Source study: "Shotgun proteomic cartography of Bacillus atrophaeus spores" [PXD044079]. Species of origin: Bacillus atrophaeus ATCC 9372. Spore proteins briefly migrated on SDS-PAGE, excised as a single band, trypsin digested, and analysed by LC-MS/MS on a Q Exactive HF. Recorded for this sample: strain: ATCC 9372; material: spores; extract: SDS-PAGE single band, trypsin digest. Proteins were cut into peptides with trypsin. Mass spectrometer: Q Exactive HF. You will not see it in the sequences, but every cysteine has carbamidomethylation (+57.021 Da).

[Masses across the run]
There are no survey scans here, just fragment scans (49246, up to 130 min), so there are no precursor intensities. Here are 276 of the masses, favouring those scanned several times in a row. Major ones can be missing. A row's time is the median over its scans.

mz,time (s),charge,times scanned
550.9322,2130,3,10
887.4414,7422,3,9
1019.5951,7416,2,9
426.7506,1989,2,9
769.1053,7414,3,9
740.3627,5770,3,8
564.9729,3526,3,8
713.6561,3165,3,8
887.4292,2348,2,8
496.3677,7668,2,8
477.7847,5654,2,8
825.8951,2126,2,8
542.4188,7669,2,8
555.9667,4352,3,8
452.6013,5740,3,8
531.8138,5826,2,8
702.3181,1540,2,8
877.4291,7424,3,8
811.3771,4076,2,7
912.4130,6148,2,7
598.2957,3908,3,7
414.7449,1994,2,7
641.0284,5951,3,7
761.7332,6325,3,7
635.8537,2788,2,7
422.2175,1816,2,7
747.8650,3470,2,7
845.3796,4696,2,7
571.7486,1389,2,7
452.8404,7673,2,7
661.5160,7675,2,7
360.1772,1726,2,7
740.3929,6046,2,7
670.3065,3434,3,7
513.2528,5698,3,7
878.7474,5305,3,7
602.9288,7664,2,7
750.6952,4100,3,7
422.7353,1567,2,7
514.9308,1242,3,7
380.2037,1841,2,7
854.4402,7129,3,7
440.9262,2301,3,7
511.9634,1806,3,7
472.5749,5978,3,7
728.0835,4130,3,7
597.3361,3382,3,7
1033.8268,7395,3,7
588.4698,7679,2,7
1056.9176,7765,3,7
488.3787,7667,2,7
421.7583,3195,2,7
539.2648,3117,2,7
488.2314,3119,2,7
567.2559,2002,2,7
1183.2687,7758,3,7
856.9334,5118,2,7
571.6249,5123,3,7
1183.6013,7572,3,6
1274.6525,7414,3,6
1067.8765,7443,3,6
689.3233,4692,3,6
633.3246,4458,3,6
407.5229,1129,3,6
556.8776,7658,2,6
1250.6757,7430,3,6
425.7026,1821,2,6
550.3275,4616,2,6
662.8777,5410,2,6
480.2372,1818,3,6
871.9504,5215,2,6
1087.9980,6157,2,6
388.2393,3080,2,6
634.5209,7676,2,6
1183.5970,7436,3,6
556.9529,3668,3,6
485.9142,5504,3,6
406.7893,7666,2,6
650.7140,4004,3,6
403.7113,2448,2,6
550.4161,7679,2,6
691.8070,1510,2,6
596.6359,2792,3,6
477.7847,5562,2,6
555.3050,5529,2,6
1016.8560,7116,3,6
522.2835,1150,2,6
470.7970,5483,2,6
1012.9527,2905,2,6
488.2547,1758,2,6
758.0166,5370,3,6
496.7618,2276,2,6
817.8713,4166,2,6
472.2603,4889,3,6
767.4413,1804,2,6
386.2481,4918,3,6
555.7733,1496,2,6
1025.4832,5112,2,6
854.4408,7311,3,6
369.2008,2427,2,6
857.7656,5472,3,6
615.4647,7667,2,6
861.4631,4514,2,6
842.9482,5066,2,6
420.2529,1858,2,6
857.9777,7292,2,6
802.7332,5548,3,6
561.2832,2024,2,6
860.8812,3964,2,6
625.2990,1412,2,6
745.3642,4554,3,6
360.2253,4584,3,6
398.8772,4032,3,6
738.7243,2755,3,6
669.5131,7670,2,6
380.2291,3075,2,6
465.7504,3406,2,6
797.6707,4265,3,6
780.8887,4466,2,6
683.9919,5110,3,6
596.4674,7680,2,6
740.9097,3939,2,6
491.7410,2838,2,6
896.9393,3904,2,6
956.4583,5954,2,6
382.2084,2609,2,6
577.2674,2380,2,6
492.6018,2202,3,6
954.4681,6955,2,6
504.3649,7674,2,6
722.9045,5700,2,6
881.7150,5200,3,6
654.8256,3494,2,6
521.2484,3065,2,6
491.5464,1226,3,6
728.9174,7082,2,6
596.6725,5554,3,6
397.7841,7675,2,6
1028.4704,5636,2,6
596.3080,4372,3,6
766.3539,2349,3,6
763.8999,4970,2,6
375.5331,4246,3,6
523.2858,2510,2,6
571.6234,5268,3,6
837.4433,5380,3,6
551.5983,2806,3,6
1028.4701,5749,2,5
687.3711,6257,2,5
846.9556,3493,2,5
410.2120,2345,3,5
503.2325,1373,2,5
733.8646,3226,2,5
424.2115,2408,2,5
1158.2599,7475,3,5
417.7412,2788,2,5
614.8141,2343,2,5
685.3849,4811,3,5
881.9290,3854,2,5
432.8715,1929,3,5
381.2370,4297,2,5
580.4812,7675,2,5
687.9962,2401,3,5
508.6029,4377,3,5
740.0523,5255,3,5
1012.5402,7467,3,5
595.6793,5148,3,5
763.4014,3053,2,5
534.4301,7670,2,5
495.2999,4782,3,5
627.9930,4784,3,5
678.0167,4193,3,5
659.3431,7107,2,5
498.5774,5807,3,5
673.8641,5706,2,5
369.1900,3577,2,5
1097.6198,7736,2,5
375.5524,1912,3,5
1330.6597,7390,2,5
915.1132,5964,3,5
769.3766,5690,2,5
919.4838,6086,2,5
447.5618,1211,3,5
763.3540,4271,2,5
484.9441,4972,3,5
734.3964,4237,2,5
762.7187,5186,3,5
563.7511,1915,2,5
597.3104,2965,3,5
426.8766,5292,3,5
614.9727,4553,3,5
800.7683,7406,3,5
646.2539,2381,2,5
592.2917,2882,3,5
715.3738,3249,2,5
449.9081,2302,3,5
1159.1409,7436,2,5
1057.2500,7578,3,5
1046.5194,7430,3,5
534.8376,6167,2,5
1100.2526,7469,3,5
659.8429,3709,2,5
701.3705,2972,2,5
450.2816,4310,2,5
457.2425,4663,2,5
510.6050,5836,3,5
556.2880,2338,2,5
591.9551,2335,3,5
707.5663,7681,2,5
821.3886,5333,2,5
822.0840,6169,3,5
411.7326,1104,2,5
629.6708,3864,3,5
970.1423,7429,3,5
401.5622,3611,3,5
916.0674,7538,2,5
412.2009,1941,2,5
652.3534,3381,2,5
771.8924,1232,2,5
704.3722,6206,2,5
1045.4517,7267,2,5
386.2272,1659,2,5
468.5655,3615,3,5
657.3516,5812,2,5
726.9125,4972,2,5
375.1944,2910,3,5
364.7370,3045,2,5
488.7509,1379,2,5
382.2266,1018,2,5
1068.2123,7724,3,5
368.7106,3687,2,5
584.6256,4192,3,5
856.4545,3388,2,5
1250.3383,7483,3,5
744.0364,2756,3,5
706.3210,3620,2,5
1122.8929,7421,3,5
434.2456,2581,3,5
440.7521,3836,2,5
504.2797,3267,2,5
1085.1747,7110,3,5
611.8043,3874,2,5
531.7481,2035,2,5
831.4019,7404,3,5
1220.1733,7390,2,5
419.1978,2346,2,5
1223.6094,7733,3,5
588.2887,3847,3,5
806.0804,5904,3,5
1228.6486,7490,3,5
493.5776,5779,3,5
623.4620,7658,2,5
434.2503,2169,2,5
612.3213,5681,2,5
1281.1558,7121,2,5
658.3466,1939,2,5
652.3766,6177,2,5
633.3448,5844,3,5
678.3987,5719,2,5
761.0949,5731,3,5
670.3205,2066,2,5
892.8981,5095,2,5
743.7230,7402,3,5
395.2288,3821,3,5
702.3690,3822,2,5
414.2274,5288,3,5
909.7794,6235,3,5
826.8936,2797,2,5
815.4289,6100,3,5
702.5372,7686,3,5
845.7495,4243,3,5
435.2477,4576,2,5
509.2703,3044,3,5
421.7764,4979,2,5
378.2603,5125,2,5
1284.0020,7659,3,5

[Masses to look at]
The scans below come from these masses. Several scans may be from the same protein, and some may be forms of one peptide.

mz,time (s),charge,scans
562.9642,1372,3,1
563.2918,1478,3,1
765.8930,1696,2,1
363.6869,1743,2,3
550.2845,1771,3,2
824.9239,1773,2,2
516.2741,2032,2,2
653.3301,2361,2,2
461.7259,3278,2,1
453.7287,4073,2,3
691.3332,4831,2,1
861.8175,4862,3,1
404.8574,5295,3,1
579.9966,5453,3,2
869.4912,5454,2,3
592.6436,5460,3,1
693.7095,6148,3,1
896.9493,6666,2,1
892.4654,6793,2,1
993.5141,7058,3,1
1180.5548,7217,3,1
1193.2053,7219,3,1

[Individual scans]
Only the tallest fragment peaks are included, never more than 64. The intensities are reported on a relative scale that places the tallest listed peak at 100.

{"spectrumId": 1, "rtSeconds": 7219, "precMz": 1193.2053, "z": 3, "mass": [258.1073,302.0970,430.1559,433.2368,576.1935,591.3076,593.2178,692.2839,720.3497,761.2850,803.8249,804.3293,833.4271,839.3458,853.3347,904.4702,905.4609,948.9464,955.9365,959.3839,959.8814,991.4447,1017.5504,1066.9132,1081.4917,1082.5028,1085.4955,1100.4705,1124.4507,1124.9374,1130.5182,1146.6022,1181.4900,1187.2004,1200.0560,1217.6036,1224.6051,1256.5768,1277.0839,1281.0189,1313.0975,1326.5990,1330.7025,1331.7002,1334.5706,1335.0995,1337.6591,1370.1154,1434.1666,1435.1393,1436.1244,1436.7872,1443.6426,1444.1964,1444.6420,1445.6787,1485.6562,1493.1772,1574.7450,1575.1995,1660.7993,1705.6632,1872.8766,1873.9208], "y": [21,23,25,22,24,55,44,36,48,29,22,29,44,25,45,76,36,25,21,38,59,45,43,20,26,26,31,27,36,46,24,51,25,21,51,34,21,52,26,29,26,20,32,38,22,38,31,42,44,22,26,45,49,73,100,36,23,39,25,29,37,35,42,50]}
Candidates, best first: {"GDEQYVFADCAINIAPDSQDLAEIAIESANTAK, carrying a calcium ion in place of two protons (+37.947 Da) at an undetermined site": "90%"}
From: Phosphate acetyltransferase (eutD, A0ABM5M2B2)
Annotation: y4 = 433.2368; y6 = 591.3076; y7 = 720.3497; y8 = 833.4271; y9 = 904.4702; y10 = 1017.5504; y11 = 1146.6022; y13 = 1330.7025; y16 = 1660.7993; y18^2+ = 955.9365; y19^2+ = 991.4447; y24^2+ = 1277.0839; y26^2+ = 1370.1154; y27^2+ = 1443.6426; y28^2+ = 1493.1772; y29^2+ = 1574.7450; b3 = 302.0970; b4 = 430.1559; b5 = 593.2178; b6 = 692.2839; b7 = 839.3458; y27-NH3^2+ = 1435.1393; b5-NH3 = 576.1935; p-H2O^3+ = 1187.2004; y13 13C = 1331.7002

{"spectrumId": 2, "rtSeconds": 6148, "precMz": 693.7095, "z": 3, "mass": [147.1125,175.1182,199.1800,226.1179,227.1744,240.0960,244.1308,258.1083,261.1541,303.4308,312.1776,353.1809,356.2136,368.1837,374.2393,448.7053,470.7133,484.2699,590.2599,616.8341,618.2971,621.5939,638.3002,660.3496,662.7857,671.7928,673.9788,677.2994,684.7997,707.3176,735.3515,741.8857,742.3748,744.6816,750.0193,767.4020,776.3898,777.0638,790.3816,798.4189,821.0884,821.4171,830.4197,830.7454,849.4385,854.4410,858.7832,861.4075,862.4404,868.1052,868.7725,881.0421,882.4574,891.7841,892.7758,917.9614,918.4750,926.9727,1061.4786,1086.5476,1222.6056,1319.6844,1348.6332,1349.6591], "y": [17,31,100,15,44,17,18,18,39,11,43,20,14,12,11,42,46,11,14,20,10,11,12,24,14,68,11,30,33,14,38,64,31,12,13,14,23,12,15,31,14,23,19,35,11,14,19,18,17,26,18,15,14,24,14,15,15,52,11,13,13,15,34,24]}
Candidates, best first: {"LIEQLYSPVRFEETINK": "99%"}
From: Malonyl CoA-acyl carrier protein transacylase (BATR1942_05745, A0ABN3ZBF4)
Annotation: y1 = 147.1125; y2 = 261.1541; y3 = 374.2393; y10^2+ = 616.8341; y11 = 1319.6844; y11^2+ = 660.3496; y12^2+ = 741.8857; y13^2+ = 798.4189; y14^2+ = 862.4404; y15^2+ = 926.9727; b2 = 227.1744; b3 = 356.2136; b4 = 484.2699; y2-NH3 = 244.1308; y15-H2O^2+ = 917.9614; y15-NH3^2+ = 918.4750; b7-NH3 = 830.4197; a2 = 199.1800

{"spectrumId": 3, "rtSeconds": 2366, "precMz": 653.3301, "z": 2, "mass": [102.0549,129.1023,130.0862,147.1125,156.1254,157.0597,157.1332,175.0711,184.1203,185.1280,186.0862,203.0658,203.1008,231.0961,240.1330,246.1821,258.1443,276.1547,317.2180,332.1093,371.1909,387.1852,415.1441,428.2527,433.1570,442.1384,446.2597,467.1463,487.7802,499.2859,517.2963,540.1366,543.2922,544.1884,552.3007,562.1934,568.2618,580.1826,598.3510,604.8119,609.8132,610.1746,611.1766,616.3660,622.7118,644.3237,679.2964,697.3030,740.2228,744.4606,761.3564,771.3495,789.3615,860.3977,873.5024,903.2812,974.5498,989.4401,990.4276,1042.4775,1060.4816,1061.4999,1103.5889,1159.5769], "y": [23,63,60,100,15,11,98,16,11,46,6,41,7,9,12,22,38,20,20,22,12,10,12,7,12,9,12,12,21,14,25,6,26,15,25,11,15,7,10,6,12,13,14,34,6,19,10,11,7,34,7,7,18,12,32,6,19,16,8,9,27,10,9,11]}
Candidates, best first: {"SDETEKVAEAVK": "99%"}
From: Phosphate acetyltransferase (eutD, A0ABM5M2B2)
Annotation: y1 = 147.1125; y2 = 246.1821; y3 = 317.2180; y4 = 446.2597; y5 = 517.2963; y6 = 616.3660; y7 = 744.4606; y8 = 873.5024; y9 = 974.5498; y9^2+ = 487.7802; y10 = 1103.5889; y10^2+ = 552.3007; y11^2+ = 609.8132; b2 = 203.0658; b3 = 332.1093; b4 = 433.1570; b5 = 562.1934; b7 = 789.3615; b8 = 860.3977; b9 = 989.4401; b10 = 1060.4816; y1-H2O = 129.1023; y1-NH3 = 130.0862; y4-H2O = 428.2527; y5-H2O = 499.2859; y6-H2O = 598.3510; y10-H2O^2+ = 543.2922; b4-H2O = 415.1441; b5-H2O = 544.1884; b7-H2O = 771.3495; a2 = 175.0711; p-H2O^2+ = 644.3237; int. ET-CO = 203.1008; int. ET = 231.0961; int. EK-H2O = 240.1330; int. EK = 258.1443; int. VAEA = 371.1909; Imm-E = 102.0549

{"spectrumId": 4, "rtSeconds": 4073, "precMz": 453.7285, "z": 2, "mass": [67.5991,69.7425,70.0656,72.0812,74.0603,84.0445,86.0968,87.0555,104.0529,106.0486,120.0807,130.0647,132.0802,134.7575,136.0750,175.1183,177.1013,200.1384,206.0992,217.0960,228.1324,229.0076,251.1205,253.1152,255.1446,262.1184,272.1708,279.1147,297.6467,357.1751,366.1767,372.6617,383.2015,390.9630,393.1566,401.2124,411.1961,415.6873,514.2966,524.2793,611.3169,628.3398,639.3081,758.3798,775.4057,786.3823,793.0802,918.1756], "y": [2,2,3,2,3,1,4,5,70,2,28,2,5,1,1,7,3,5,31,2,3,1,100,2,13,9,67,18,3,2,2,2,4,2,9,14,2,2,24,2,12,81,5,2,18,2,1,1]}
Candidates, best first: {"MFNIEPR": "99%"}
From: Phosphate acetyltransferase (eutD, A0ABM5M2B2)
Annotation: y1 = 175.1183; y2 = 272.1708; y3 = 401.2124; y4 = 514.2966; y5 = 628.3398; y6 = 775.4057; b2 = 279.1147; b3 = 393.1566; y2-NH3 = 255.1446; y3-H2O = 383.2015; y5-NH3 = 611.3169; y6-NH3 = 758.3798; a2 = 251.1205; int. NI-CO = 200.1384; int. NI = 228.1324; int. FN = 262.1184; int. NIE = 357.1751; Imm-P = 70.0656; Imm-E-H2O = 84.0445; Imm-L/I = 86.0968; Imm-N = 87.0555; Imm-M = 104.0529; Imm-F = 120.0807

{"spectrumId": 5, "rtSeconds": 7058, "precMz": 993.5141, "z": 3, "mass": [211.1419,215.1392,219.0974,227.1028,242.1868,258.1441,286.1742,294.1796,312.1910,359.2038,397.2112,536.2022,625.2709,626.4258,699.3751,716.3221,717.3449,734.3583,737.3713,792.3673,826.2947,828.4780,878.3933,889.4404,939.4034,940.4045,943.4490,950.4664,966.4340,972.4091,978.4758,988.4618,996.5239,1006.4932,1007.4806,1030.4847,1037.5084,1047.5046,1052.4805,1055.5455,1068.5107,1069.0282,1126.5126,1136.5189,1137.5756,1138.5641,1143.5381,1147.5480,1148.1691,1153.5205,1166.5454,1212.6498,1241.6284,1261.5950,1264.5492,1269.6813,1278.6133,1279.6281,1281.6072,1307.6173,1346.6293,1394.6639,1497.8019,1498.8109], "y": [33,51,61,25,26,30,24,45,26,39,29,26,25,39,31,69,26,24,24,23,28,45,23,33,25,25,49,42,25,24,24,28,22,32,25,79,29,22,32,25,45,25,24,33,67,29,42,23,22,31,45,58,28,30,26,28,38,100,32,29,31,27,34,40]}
Candidates, best first: {"LKTIAVSDPETIELALQTLKEEYGNAE with an M+3 precursor": "55%", "LKTIAVSDPETIELALQ[+0.9840]TLKEEYGNAE with an M+2 precursor": "35%"}
From: Malonyl CoA-acyl carrier protein transacylase (BATR1942_05745, A0ABN3ZBF4)
Annotation (first sequence): y2 = 219.0974; y8 = 939.4034; y9 = 1052.4805; y10 = 1153.5205; y11 = 1281.6072; y12 = 1394.6639; b2 = 242.1868; b6 = 626.4258; b8 = 828.4780; b13^2+ = 699.3751; y5-NH3 = 536.2022; y10-NH3 = 1136.5189; y11-NH3 = 1264.5492; y21-H2O^2+ = 1166.5454; int. AVS = 258.1441; int. TIA = 286.1742; y8 13C = 940.4045

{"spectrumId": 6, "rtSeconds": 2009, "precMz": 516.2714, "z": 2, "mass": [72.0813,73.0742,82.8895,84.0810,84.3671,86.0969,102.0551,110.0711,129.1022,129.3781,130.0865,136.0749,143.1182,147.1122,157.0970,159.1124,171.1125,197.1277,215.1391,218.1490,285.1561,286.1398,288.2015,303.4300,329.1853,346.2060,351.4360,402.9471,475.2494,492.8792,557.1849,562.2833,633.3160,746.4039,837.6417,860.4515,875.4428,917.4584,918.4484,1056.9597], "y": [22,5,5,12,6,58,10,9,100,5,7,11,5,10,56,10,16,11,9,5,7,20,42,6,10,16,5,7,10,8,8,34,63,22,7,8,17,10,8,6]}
Candidates, best first: {"GVELASEQAK": "99%"}
From: Malonyl CoA-acyl carrier protein transacylase (BATR1942_05745, A0ABN3ZBF4)
Annotation: y1 = 147.1122; y2 = 218.1490; y3 = 346.2060; y4 = 475.2494; y5 = 562.2833; y6 = 633.3160; y7 = 746.4039; y8 = 875.4428; b2 = 157.0970; b3 = 286.1398; y1-NH3 = 130.0865; y3-NH3 = 329.1853; a2 = 129.1022; Imm-V = 72.0813; Imm-K-NH3 = 84.0810; Imm-L/I = 86.0969; Imm-E = 102.0551

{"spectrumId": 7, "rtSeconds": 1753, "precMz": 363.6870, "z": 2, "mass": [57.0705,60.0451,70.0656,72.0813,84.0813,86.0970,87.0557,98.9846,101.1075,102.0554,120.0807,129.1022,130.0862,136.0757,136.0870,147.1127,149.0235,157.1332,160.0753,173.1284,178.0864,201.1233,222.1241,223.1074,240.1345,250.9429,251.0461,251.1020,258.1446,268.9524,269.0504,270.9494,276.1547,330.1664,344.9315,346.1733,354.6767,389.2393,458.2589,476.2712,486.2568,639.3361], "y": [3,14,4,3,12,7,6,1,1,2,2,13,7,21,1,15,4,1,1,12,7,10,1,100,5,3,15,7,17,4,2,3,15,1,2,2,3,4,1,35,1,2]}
Candidates, best first: no reliable match

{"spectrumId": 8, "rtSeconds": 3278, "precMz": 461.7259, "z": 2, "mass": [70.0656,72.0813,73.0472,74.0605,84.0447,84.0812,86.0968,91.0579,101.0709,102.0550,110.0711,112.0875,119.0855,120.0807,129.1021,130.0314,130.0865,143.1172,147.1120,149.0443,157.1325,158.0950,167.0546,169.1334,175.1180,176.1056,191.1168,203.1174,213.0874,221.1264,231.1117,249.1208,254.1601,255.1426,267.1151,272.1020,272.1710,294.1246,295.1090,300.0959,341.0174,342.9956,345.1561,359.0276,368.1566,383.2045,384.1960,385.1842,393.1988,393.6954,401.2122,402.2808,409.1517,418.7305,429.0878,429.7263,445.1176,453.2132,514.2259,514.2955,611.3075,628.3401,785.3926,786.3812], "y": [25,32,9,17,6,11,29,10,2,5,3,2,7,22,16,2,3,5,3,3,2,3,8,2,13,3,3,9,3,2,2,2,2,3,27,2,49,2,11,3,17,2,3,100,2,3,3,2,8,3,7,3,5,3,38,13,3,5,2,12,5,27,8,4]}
Relative to scan 4, the neutral mass is about 15.99 Da heavier. The peaks in common include scan 4's y1, y2, y3, y4 and y5. Shifted by that mass: that scan's b2 to 295.1090, b3 to 409.1517.
Candidates, best first: {"M[+15.9949]FNIEPR": "99%"}
From: Phosphate acetyltransferase (eutD, A0ABM5M2B2)
Annotation: y1 = 175.1180; y2 = 272.1710; y3 = 401.2122; y4 = 514.2955; y5 = 628.3401; b2 = 295.1090; b3 = 409.1517; y2-H2O = 254.1601; y2-NH3 = 255.1426; y3-H2O = 383.2045; y5-NH3 = 611.3075; b2-CH4SO = 231.1117; b3-CH4SO = 345.1561; a2 = 267.1151; p-CH4SO^2+ = 429.7263; p-NH3^2+ = 453.2132; Imm-P = 70.0656; Imm-E-H2O = 84.0447; Imm-L/I = 86.0968; Imm-E = 102.0550; Imm-R-NH3 = 112.0875; Imm-F = 120.0807

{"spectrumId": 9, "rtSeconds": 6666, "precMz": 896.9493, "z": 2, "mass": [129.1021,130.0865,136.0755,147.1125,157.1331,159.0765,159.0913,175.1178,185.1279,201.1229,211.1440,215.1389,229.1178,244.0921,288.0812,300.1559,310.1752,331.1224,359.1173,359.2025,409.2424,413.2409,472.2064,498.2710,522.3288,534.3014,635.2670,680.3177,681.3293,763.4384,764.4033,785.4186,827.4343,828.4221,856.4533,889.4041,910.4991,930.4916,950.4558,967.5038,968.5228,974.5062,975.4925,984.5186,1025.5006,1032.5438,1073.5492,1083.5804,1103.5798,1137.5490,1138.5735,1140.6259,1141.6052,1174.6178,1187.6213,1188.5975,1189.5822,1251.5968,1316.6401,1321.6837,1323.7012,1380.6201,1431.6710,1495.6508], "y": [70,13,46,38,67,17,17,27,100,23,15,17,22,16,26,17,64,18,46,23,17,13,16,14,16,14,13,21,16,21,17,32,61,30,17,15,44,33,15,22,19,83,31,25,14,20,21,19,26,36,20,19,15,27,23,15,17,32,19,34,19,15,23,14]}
Candidates, best first: {"ALLDENYFGTM[+15.9949]LVYK": "99%"}
From: Phosphate acetyltransferase (eutD, A0ABM5M2B2)
Annotation: y1 = 147.1125; y2 = 310.1752; y3 = 409.2424; y4 = 522.3288; y7 = 827.4343; y8 = 974.5062; y9 = 1137.5490; y10 = 1251.5968; y12 = 1495.6508; b2 = 185.1279; b4 = 413.2409; y1-H2O = 129.1021; y1-NH3 = 130.0865; y8-CH4SO = 910.4991; y11-CH4SO = 1316.6401; y12-CH4SO = 1431.6710; a2 = 157.1331; int. DEN = 359.1173; Imm-Y = 136.0755

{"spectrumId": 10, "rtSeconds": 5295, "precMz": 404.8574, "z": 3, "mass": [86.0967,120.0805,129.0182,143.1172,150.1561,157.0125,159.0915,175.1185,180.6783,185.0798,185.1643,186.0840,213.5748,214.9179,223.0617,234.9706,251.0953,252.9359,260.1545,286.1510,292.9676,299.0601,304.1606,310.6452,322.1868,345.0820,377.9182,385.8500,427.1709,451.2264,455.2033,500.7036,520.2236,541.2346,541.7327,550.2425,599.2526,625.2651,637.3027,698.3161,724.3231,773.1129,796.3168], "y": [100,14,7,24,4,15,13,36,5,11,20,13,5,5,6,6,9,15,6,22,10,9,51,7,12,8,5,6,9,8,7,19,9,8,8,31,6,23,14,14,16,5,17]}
Candidates, best first: {"IVFPEGLDER with a calcium ion in place of two protons (+37.947 Da) (unlocalised)": "90%"}
From: Phosphate acetyltransferase (eutD, A0ABM5M2B2)
Annotation: y1 = 175.1185; y2 = 304.1606; y7^2+ = 427.1709; y8^2+ = 500.7036; y9^2+ = 550.2425; y2-H2O = 286.1510; y9-H2O^2+ = 541.2346; a2 = 185.1643; Imm-L/I = 86.0967; Imm-F = 120.0805; y9-H2O^2+ 13C = 541.7327

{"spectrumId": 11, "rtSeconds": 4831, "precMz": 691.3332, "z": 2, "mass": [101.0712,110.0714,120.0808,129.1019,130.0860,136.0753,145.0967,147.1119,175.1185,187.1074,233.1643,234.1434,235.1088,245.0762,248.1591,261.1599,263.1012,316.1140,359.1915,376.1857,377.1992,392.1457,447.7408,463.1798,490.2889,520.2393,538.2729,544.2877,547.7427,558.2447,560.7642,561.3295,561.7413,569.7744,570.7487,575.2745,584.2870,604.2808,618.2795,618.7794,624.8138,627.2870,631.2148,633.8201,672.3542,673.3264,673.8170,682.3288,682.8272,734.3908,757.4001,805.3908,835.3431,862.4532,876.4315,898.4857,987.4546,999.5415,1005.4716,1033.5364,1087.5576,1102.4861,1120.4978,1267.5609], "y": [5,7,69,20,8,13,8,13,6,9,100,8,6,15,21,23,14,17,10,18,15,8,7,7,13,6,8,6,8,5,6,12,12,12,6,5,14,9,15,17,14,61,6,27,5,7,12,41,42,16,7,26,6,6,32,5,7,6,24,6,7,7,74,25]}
Candidates, best first: {"IFDEADEALETK with an M+1 precursor": "99%"}
From: Malonyl CoA-acyl carrier protein transacylase (BATR1942_05745, A0ABN3ZBF4)
Annotation: y1 = 147.1119; y2 = 248.1591; y3 = 377.1992; y4 = 490.2889; y5 = 561.3295; y7 = 805.3908; y8 = 876.4315; y9 = 1005.4716; y10 = 1120.4978; y10^2+ = 560.7642; y11 = 1267.5609; b2 = 261.1599; b3 = 376.1857; y1-H2O = 129.1019; y1-NH3 = 130.0860; y3-H2O = 359.1915; y5-NH3 = 544.2877; y6-H2O = 672.3542; y9-H2O = 987.4546; y10-H2O = 1102.4861; b5-H2O = 558.2447; a2 = 233.1643; p-NH3^2+ = 682.3288; int. FD-CO = 235.1088; int. DE = 245.0762; int. FD = 263.1012; int. DEA = 316.1140; int. FDE = 392.1457; int. FDEA = 463.1798; Imm-F = 120.0808; p-NH3^2+ 13C = 682.8272

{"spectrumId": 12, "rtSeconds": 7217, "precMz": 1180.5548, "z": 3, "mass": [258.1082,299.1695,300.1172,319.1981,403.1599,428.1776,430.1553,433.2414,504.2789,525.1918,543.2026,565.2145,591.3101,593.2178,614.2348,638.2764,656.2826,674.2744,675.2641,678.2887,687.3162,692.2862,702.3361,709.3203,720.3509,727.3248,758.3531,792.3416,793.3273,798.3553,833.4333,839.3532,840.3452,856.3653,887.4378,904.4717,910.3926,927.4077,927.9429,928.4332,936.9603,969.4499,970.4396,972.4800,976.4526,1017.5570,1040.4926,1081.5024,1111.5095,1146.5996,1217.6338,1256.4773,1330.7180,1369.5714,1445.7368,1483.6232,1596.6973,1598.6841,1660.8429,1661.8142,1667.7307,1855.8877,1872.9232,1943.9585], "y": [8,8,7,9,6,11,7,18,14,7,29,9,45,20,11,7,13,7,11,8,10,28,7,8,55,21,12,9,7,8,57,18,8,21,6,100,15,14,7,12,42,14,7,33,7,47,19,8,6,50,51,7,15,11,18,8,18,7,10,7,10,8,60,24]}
Against scan 1, the neutral mass is about 37.95 Da lighter. The peaks in common include scan 1's y4, y6, y7, y8, y9, y10, y11 and y13. Shifted by that mass, divided by the ion's charge: that scan's y18^2+ to 936.9603, y19^2+ to 972.4800.
Candidates, best first: {"GDEQYVFADCAINIAPDSQDLAEIAIESANTAK": "99%"}
From: Phosphate acetyltransferase (eutD, A0ABM5M2B2)
Annotation: y3 = 319.1981; y4 = 433.2414; y5 = 504.2789; y6 = 591.3101; y7 = 720.3509; y8 = 833.4333; y9 = 904.4717; y10 = 1017.5570; y11 = 1146.5996; y12 = 1217.6338; y13 = 1330.7180; y14 = 1445.7368; y16 = 1660.8429; y18 = 1872.9232; y18^2+ = 936.9603; y19 = 1943.9585; y19^2+ = 972.4800; b4 = 430.1553; b5 = 593.2178; b6 = 692.2862; b7 = 839.3532; b8 = 910.3926; b11 = 1256.4773; b12 = 1369.5714; b13 = 1483.6232; b14 = 1596.6973; b15 = 1667.7307; y7-H2O = 702.3361; y9-NH3 = 887.4378; y18-NH3 = 1855.8877; b6-H2O = 674.2744; b6-NH3 = 675.2641; int. EQ = 258.1082; int. AIN = 299.1695; int. PDS = 300.1172; int. PDSQ = 428.1776; int. PDSQD = 543.2026; int. PDSQDL = 656.2826

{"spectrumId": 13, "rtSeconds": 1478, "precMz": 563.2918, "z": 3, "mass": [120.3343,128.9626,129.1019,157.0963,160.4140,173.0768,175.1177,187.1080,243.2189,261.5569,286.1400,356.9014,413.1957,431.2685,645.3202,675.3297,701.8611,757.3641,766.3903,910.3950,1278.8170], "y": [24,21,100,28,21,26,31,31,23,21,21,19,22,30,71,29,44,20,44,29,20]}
Candidates, best first: {"GVELASEQAKEN[+0.9840]GAKR": "90%"}
From: Malonyl CoA-acyl carrier protein transacylase (BATR1942_05745, A0ABN3ZBF4)
Annotation: y1 = 175.1177; y4 = 431.2685; y6 = 675.3297; y12^2+ = 645.3202; y13^2+ = 701.8611; y14^2+ = 766.3903; b2 = 157.0963; b3 = 286.1400; b15^2+ = 757.3641; a2 = 129.1019

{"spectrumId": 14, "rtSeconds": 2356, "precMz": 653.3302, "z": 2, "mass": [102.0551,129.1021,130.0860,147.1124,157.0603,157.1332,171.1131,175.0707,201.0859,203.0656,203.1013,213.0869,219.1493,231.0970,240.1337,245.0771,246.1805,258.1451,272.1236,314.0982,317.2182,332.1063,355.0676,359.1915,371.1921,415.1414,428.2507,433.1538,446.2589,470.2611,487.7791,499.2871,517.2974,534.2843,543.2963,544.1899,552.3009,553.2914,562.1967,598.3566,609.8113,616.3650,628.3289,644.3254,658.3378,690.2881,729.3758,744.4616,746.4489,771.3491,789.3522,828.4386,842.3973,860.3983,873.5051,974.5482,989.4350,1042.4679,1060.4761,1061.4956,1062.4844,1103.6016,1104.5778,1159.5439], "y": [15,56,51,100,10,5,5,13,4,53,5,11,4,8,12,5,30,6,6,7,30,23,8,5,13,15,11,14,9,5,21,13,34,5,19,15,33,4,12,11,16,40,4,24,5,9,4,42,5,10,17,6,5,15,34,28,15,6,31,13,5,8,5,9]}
Same precursor as scan 3 and at about the same time. The peaks in common include scan 3's y6, y7, y8, y9, y9^2+, y10, y10^2+ and y11^2+.
Candidates, best first: {"SDETEKVAEAVK": "99%"}
From: Phosphate acetyltransferase (eutD, A0ABM5M2B2)
Annotation: y1 = 147.1124; y2 = 246.1805; y3 = 317.2182; y4 = 446.2589; y5 = 517.2974; y6 = 616.3650; y7 = 744.4616; y8 = 873.5051; y9 = 974.5482; y9^2+ = 487.7791; y10 = 1103.6016; y10^2+ = 552.3009; y11^2+ = 609.8113; b2 = 203.0656; b3 = 332.1063; b4 = 433.1538; b5 = 562.1967; b6 = 690.2881; b7 = 789.3522; b8 = 860.3983; b9 = 989.4350; b10 = 1060.4761; b11 = 1159.5439; y1-H2O = 129.1021; y1-NH3 = 130.0860; y4-H2O = 428.2507; y5-H2O = 499.2871; y6-H2O = 598.3566; y10-H2O^2+ = 543.2963; b3-H2O = 314.0982; b4-H2O = 415.1414; b5-H2O = 544.1899; b7-H2O = 771.3491; b10-H2O = 1042.4679; a2 = 175.0707; p-H2O^2+ = 644.3254; int. VA = 171.1131; int. AE = 201.0859; int. ET-CO = 203.1013; int. ET-H2O = 213.0869; int. ET = 231.0970; int. EK-H2O = 240.1337; int. DE = 245.0771; int. EK = 258.1451; int. AEA = 272.1236; int. TEK = 359.1915; int. VAEA = 371.1921; Imm-E = 102.0551

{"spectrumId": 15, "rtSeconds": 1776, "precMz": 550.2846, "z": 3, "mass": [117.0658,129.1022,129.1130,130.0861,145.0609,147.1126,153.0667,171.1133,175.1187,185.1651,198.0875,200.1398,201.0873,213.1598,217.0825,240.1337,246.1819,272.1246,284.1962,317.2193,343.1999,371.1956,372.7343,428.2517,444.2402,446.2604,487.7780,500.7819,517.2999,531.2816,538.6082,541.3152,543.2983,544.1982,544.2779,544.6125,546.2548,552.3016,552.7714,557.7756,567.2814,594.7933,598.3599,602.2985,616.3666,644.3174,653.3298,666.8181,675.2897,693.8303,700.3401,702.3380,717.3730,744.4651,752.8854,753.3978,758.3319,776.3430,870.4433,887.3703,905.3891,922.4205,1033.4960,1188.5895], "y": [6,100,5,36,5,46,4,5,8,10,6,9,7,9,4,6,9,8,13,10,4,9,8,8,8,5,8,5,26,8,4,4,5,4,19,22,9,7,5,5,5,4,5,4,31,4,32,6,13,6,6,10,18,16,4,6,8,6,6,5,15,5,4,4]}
Compared with scan 14, this peptide measures about 343.19 Da heavier. Recurring here: that scan's y2, y3, y4, y5, y6, y7, y9^2+ and y10^2+. Shifted by that mass: scan 14's b2 to 546.2548 (b6 here), b3 to 675.2897 (b7 here), b4 to 776.3430 (b8 here), b5 to 905.3891 (b9 here), b6 to 1033.4960 (b10 here).
Candidates, best first: {"GSAKSDETEKVAEAVK": "99%"}
From: Phosphate acetyltransferase (eutD, A0ABM5M2B2)
Annotation: y1 = 147.1126; y2 = 246.1819; y3 = 317.2193; y4 = 446.2604; y5 = 517.2999; y6 = 616.3666; y7 = 744.4651; y7^2+ = 372.7343; y9^2+ = 487.7780; y10^2+ = 552.3016; y12^2+ = 653.3298; y13^2+ = 717.3730; y14^2+ = 752.8854; y15^3+ = 531.2816; b2 = 145.0609; b6 = 546.2548; b7 = 675.2897; b8 = 776.3430; b9 = 905.3891; b10 = 1033.4960; b12^2+ = 602.2985; b13^2+ = 666.8181; b14^2+ = 702.3380; y1-H2O = 129.1022; y1-NH3 = 130.0861; y4-H2O = 428.2517; y6-H2O = 598.3599; y10-H2O^2+ = 543.2983; y12-H2O^2+ = 644.3174; b3-H2O = 198.0875; b8-H2O = 758.3319; b9-H2O = 887.3703; b11-H2O^2+ = 557.7756; b14-NH3^2+ = 693.8303; a2 = 117.0658; p-H2O^3+ = 544.2779; p-NH3^3+ = 544.6125; int. VA = 171.1133; int. AK = 200.1398; int. AE = 201.0873; int. AEA = 272.1246; int. VAEA = 371.1956

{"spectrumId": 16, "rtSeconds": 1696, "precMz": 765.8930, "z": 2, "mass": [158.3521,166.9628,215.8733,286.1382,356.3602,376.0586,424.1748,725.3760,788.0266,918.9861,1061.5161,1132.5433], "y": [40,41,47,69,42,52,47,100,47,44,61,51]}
Compared with scan 6, the neutral mass is about 499.24 Da heavier. Recurring here: scan 6's b3. Moved by the same mass: that scan's y5 to 1061.5161 (y10 here), y6 to 1132.5433 (y11 here).
Candidates, best first: {"GVELASEQAKENGAK": "60%"}
From: Malonyl CoA-acyl carrier protein transacylase (BATR1942_05745, A0ABN3ZBF4), if the peptide is right
Annotation: y10 = 1061.5161; y11 = 1132.5433; b3 = 286.1382

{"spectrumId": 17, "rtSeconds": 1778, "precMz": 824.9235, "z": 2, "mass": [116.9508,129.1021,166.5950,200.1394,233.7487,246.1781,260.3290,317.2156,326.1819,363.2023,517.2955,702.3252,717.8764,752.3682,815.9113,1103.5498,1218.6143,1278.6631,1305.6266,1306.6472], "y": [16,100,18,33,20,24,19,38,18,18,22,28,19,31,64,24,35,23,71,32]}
Same neutral mass as scan 15, at another charge and at about the same time. Recurring here: that scan's b14^2+, y2, y3 and y5.
Candidates, best first: {"GSAKSDETEKVAEAVK": "90%"}
From: Phosphate acetyltransferase (eutD, A0ABM5M2B2)
Annotation: y2 = 246.1781; y3 = 317.2156; y5 = 517.2955; y11 = 1218.6143; y12 = 1305.6266; b14^2+ = 702.3252; y1-H2O = 129.1021; b4-H2O = 326.1819; p-H2O^2+ = 815.9113

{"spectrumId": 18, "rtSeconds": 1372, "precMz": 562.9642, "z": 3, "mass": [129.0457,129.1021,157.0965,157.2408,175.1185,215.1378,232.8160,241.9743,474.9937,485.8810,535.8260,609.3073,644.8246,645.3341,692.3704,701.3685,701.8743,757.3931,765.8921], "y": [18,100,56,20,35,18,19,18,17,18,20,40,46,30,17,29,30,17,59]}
Against scan 13, the neutral mass is about 0.98 Da lighter. The peaks in common include scan 13's b2 and y1. Moved by the same mass, divided by the ion's charge: scan 13's y12^2+ to 644.8246, y13^2+ to 701.3685, y14^2+ to 765.8921.
Candidates, best first: {"GVELASEQAKENGAKR": "90%"}
From: Malonyl CoA-acyl carrier protein transacylase (BATR1942_05745, A0ABN3ZBF4)
Annotation: y1 = 175.1185; y11^2+ = 609.3073; y12^2+ = 644.8246; y13^2+ = 701.3685; y14^2+ = 765.8921; b2 = 157.0965; y13-H2O^2+ = 692.3704; y14-NH3^2+ = 757.3931; a2 = 129.1021; y13^2+ 13C = 701.8743

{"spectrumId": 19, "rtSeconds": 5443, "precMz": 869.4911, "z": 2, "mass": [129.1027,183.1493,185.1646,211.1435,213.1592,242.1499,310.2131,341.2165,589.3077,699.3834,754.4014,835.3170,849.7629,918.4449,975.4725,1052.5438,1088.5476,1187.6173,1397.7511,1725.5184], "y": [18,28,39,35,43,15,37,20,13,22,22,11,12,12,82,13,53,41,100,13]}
Candidates, best first: {"VLQPIVIGSENEIQAK": "90%"}
From: Phosphate acetyltransferase (eutD, A0ABM5M2B2)
Annotation: y8 = 918.4449; y9 = 975.4725; y10 = 1088.5476; y11 = 1187.6173; y13 = 1397.7511; y13^2+ = 699.3834; b2 = 213.1592; b3 = 341.2165; y1-H2O = 129.1027; y14-H2O^2+ = 754.4014; a2 = 185.1646; int. PI-CO = 183.1493; int. PI = 211.1435; int. LQ = 242.1499; int. PIV = 310.2131

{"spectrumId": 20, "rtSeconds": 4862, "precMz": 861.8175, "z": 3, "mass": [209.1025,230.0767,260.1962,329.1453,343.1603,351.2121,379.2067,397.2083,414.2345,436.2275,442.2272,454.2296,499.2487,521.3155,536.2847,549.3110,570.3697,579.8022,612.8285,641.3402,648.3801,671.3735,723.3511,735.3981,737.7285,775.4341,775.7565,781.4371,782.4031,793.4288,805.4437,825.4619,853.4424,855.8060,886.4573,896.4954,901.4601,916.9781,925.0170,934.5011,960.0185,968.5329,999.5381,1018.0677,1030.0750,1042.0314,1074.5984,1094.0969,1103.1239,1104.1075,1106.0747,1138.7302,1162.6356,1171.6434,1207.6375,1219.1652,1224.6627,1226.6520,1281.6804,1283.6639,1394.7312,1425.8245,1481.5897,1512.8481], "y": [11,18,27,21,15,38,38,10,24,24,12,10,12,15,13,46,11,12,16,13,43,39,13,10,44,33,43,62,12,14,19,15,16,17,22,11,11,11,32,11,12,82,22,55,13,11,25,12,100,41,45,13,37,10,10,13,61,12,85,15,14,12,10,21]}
Candidates, best first: {"GLAHGLVSGAAHSTADTVRPALQIIK": "99%"}
From: Phosphate acetyltransferase (eutD, A0ABM5M2B2)
Annotation: y2 = 260.1962; y10 = 1138.7302; y13 = 1425.8245; y14 = 1512.8481; y15^2+ = 825.4619; y17^2+ = 896.4954; y18^2+ = 925.0170; y19^2+ = 968.5329; y20^2+ = 1018.0677; y21^2+ = 1074.5984; y22^2+ = 1103.1239; y23^2+ = 1171.6434; y23^3+ = 781.4371; b4 = 379.2067; b5 = 436.2275; b6 = 549.3110; b7 = 648.3801; b8 = 735.3981; b11 = 934.5011; b12^2+ = 536.2847; b13^2+ = 579.8022; b16^2+ = 723.3511; b19^2+ = 901.4601; b22^2+ = 1042.0314; b23^2+ = 1106.0747; b24^2+ = 1162.6356; b25^2+ = 1219.1652; y19-NH3^2+ = 960.0185; y22-H2O^2+ = 1094.0969; a4 = 351.2121; a6 = 521.3155; p-H2O^3+ = 855.8060; int. AH = 209.1025

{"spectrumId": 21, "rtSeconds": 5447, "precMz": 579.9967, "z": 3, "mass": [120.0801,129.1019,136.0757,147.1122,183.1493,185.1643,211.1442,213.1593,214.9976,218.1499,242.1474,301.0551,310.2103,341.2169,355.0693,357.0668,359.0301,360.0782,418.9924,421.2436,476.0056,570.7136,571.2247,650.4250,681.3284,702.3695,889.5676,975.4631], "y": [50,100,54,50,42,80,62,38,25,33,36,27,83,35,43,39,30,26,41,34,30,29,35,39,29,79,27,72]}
The same neutral mass as scan 19, at another charge and at about the same time. Recurring here: that scan's b2, b3 and y9.
Candidates, best first: {"VLQPIVIGSENEIQAK": "90%"}
From: Phosphate acetyltransferase (eutD, A0ABM5M2B2)
Annotation: y1 = 147.1122; y2 = 218.1499; y6 = 702.3695; y9 = 975.4631; b2 = 213.1593; b3 = 341.2169; b6 = 650.4250; y1-H2O = 129.1019; b4-NH3 = 421.2436; b9-H2O = 889.5676; a2 = 185.1643; int. PIV = 310.2103

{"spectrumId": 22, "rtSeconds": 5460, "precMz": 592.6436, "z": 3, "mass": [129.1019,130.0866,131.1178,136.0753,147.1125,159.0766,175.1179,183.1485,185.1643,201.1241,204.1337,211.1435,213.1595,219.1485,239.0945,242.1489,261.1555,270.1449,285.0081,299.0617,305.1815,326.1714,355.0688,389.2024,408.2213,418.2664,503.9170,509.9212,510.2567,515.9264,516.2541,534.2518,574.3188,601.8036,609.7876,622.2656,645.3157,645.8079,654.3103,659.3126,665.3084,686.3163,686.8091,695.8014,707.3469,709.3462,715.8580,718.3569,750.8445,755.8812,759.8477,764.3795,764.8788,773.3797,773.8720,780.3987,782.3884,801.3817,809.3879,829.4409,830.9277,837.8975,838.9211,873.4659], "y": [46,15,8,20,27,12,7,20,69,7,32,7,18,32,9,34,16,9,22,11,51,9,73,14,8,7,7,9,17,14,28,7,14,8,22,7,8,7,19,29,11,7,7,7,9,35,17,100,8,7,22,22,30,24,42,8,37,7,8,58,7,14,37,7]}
Candidates, best first: no confident match

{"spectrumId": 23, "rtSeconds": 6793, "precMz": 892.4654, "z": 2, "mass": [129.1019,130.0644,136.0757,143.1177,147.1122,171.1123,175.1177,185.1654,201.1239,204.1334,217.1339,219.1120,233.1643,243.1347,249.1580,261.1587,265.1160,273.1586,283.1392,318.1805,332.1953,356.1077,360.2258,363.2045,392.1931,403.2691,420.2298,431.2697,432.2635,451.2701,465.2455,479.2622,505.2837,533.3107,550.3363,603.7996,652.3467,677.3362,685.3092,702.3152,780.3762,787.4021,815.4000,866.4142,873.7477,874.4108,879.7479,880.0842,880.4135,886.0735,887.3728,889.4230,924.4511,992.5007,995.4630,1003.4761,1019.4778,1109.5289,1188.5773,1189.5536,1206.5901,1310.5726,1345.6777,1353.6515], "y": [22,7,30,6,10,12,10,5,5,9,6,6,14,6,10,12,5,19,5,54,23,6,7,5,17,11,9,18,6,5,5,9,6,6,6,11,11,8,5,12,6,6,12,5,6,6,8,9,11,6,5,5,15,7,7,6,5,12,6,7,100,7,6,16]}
Candidates, best first: {"VAFLFPGQGSQFIGMGK": "99%"}
From: Malonyl CoA-acyl carrier protein transacylase (BATR1942_05745, A0ABN3ZBF4)
Annotation: y1 = 147.1122; y2 = 204.1334; y4 = 392.1931; y5 = 505.2837; y6 = 652.3467; y9 = 924.4511; y11 = 1109.5289; y12 = 1206.5901; y12^2+ = 603.7996; y13 = 1353.6515; y13^2+ = 677.3362; b2 = 171.1123; b3 = 318.1805; b4 = 431.2697; y1-H2O = 129.1019; y12-H2O = 1188.5773; y12-NH3 = 1189.5536; a2 = 143.1177; a4 = 403.2691; int. AF = 219.1120; int. FL-CO = 233.1643; int. FL = 261.1587; int. PGQ = 283.1392; int. AFL = 332.1953; int. AFLF = 479.2622

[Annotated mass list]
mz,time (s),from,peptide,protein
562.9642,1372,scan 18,GVELASEQAKENGAKR,Malonyl CoA-acyl carrier protein transacylase (A0ABN3ZBF4)
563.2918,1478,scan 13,GVELASEQAKEN[+0.9840]GAKR,Malonyl CoA-acyl carrier protein transacylase (A0ABN3ZBF4)
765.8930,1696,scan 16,GVELASEQAKENGAK (uncertain),"Malonyl CoA-acyl carrier protein transacylase (A0ABN3ZBF4), if the peptide is right"
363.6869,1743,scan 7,not assigned,-
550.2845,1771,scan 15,GSAKSDETEKVAEAVK,eutD
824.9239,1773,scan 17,GSAKSDETEKVAEAVK,eutD
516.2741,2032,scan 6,GVELASEQAK,Malonyl CoA-acyl carrier protein transacylase (A0ABN3ZBF4)
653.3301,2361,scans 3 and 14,SDETEKVAEAVK,eutD
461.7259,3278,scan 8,M[+15.9949]FNIEPR,eutD
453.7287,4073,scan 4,MFNIEPR,eutD
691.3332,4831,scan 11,IFDEADEALETK with an M+1 precursor,Malonyl CoA-acyl carrier protein transacylase (A0ABN3ZBF4)
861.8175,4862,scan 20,GLAHGLVSGAAHSTADTVRPALQIIK,eutD
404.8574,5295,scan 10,IVFPEGLDER with a calcium ion in place of two protons (+37.947 Da); the site is not settled,eutD
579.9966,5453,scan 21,VLQPIVIGSENEIQAK,eutD
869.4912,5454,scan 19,VLQPIVIGSENEIQAK,eutD
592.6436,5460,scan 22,not assigned,-
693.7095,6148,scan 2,LIEQLYSPVRFEETINK,Malonyl CoA-acyl carrier protein transacylase (A0ABN3ZBF4)
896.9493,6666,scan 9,ALLDENYFGTM[+15.9949]LVYK,eutD
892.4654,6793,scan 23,VAFLFPGQGSQFIGMGK,Malonyl CoA-acyl carrier protein transacylase (A0ABN3ZBF4)
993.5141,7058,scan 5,LKTIAVSDPETIELALQTLKEEYGNAE with an M+3 precursor (uncertain),Malonyl CoA-acyl carrier protein transacylase (A0ABN3ZBF4)
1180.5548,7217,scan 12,GDEQYVFADCAINIAPDSQDLAEIAIESANTAK,eutD
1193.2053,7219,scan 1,"GDEQYVFADCAINIAPDSQDLAEIAIESANTAK, carrying a calcium ion in place of two protons (+37.947 Da) at an undetermined site",eutD

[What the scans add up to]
- Scans 1, 3, 4, 8, 9, 10, 12, 14, 15, 17, 19, 20 and 21: 8 peptides of Phosphate acetyltransferase (eutD, A0ABM5M2B2). These scans cover residues 19-28, 41-56, 101-141, 158-197 and 207-222 of its 323 residues.
- Scans 2, 5, 6, 11, 13, 18 and 23: 6 peptides of Malonyl CoA-acyl carrier protein transacylase (BATR1942_05745, A0ABN3ZBF4). These scans cover residues 4-20, 32-43, 175-190, 247-263 and 292-318 of its 318 residues. Scan 16 may belong here too.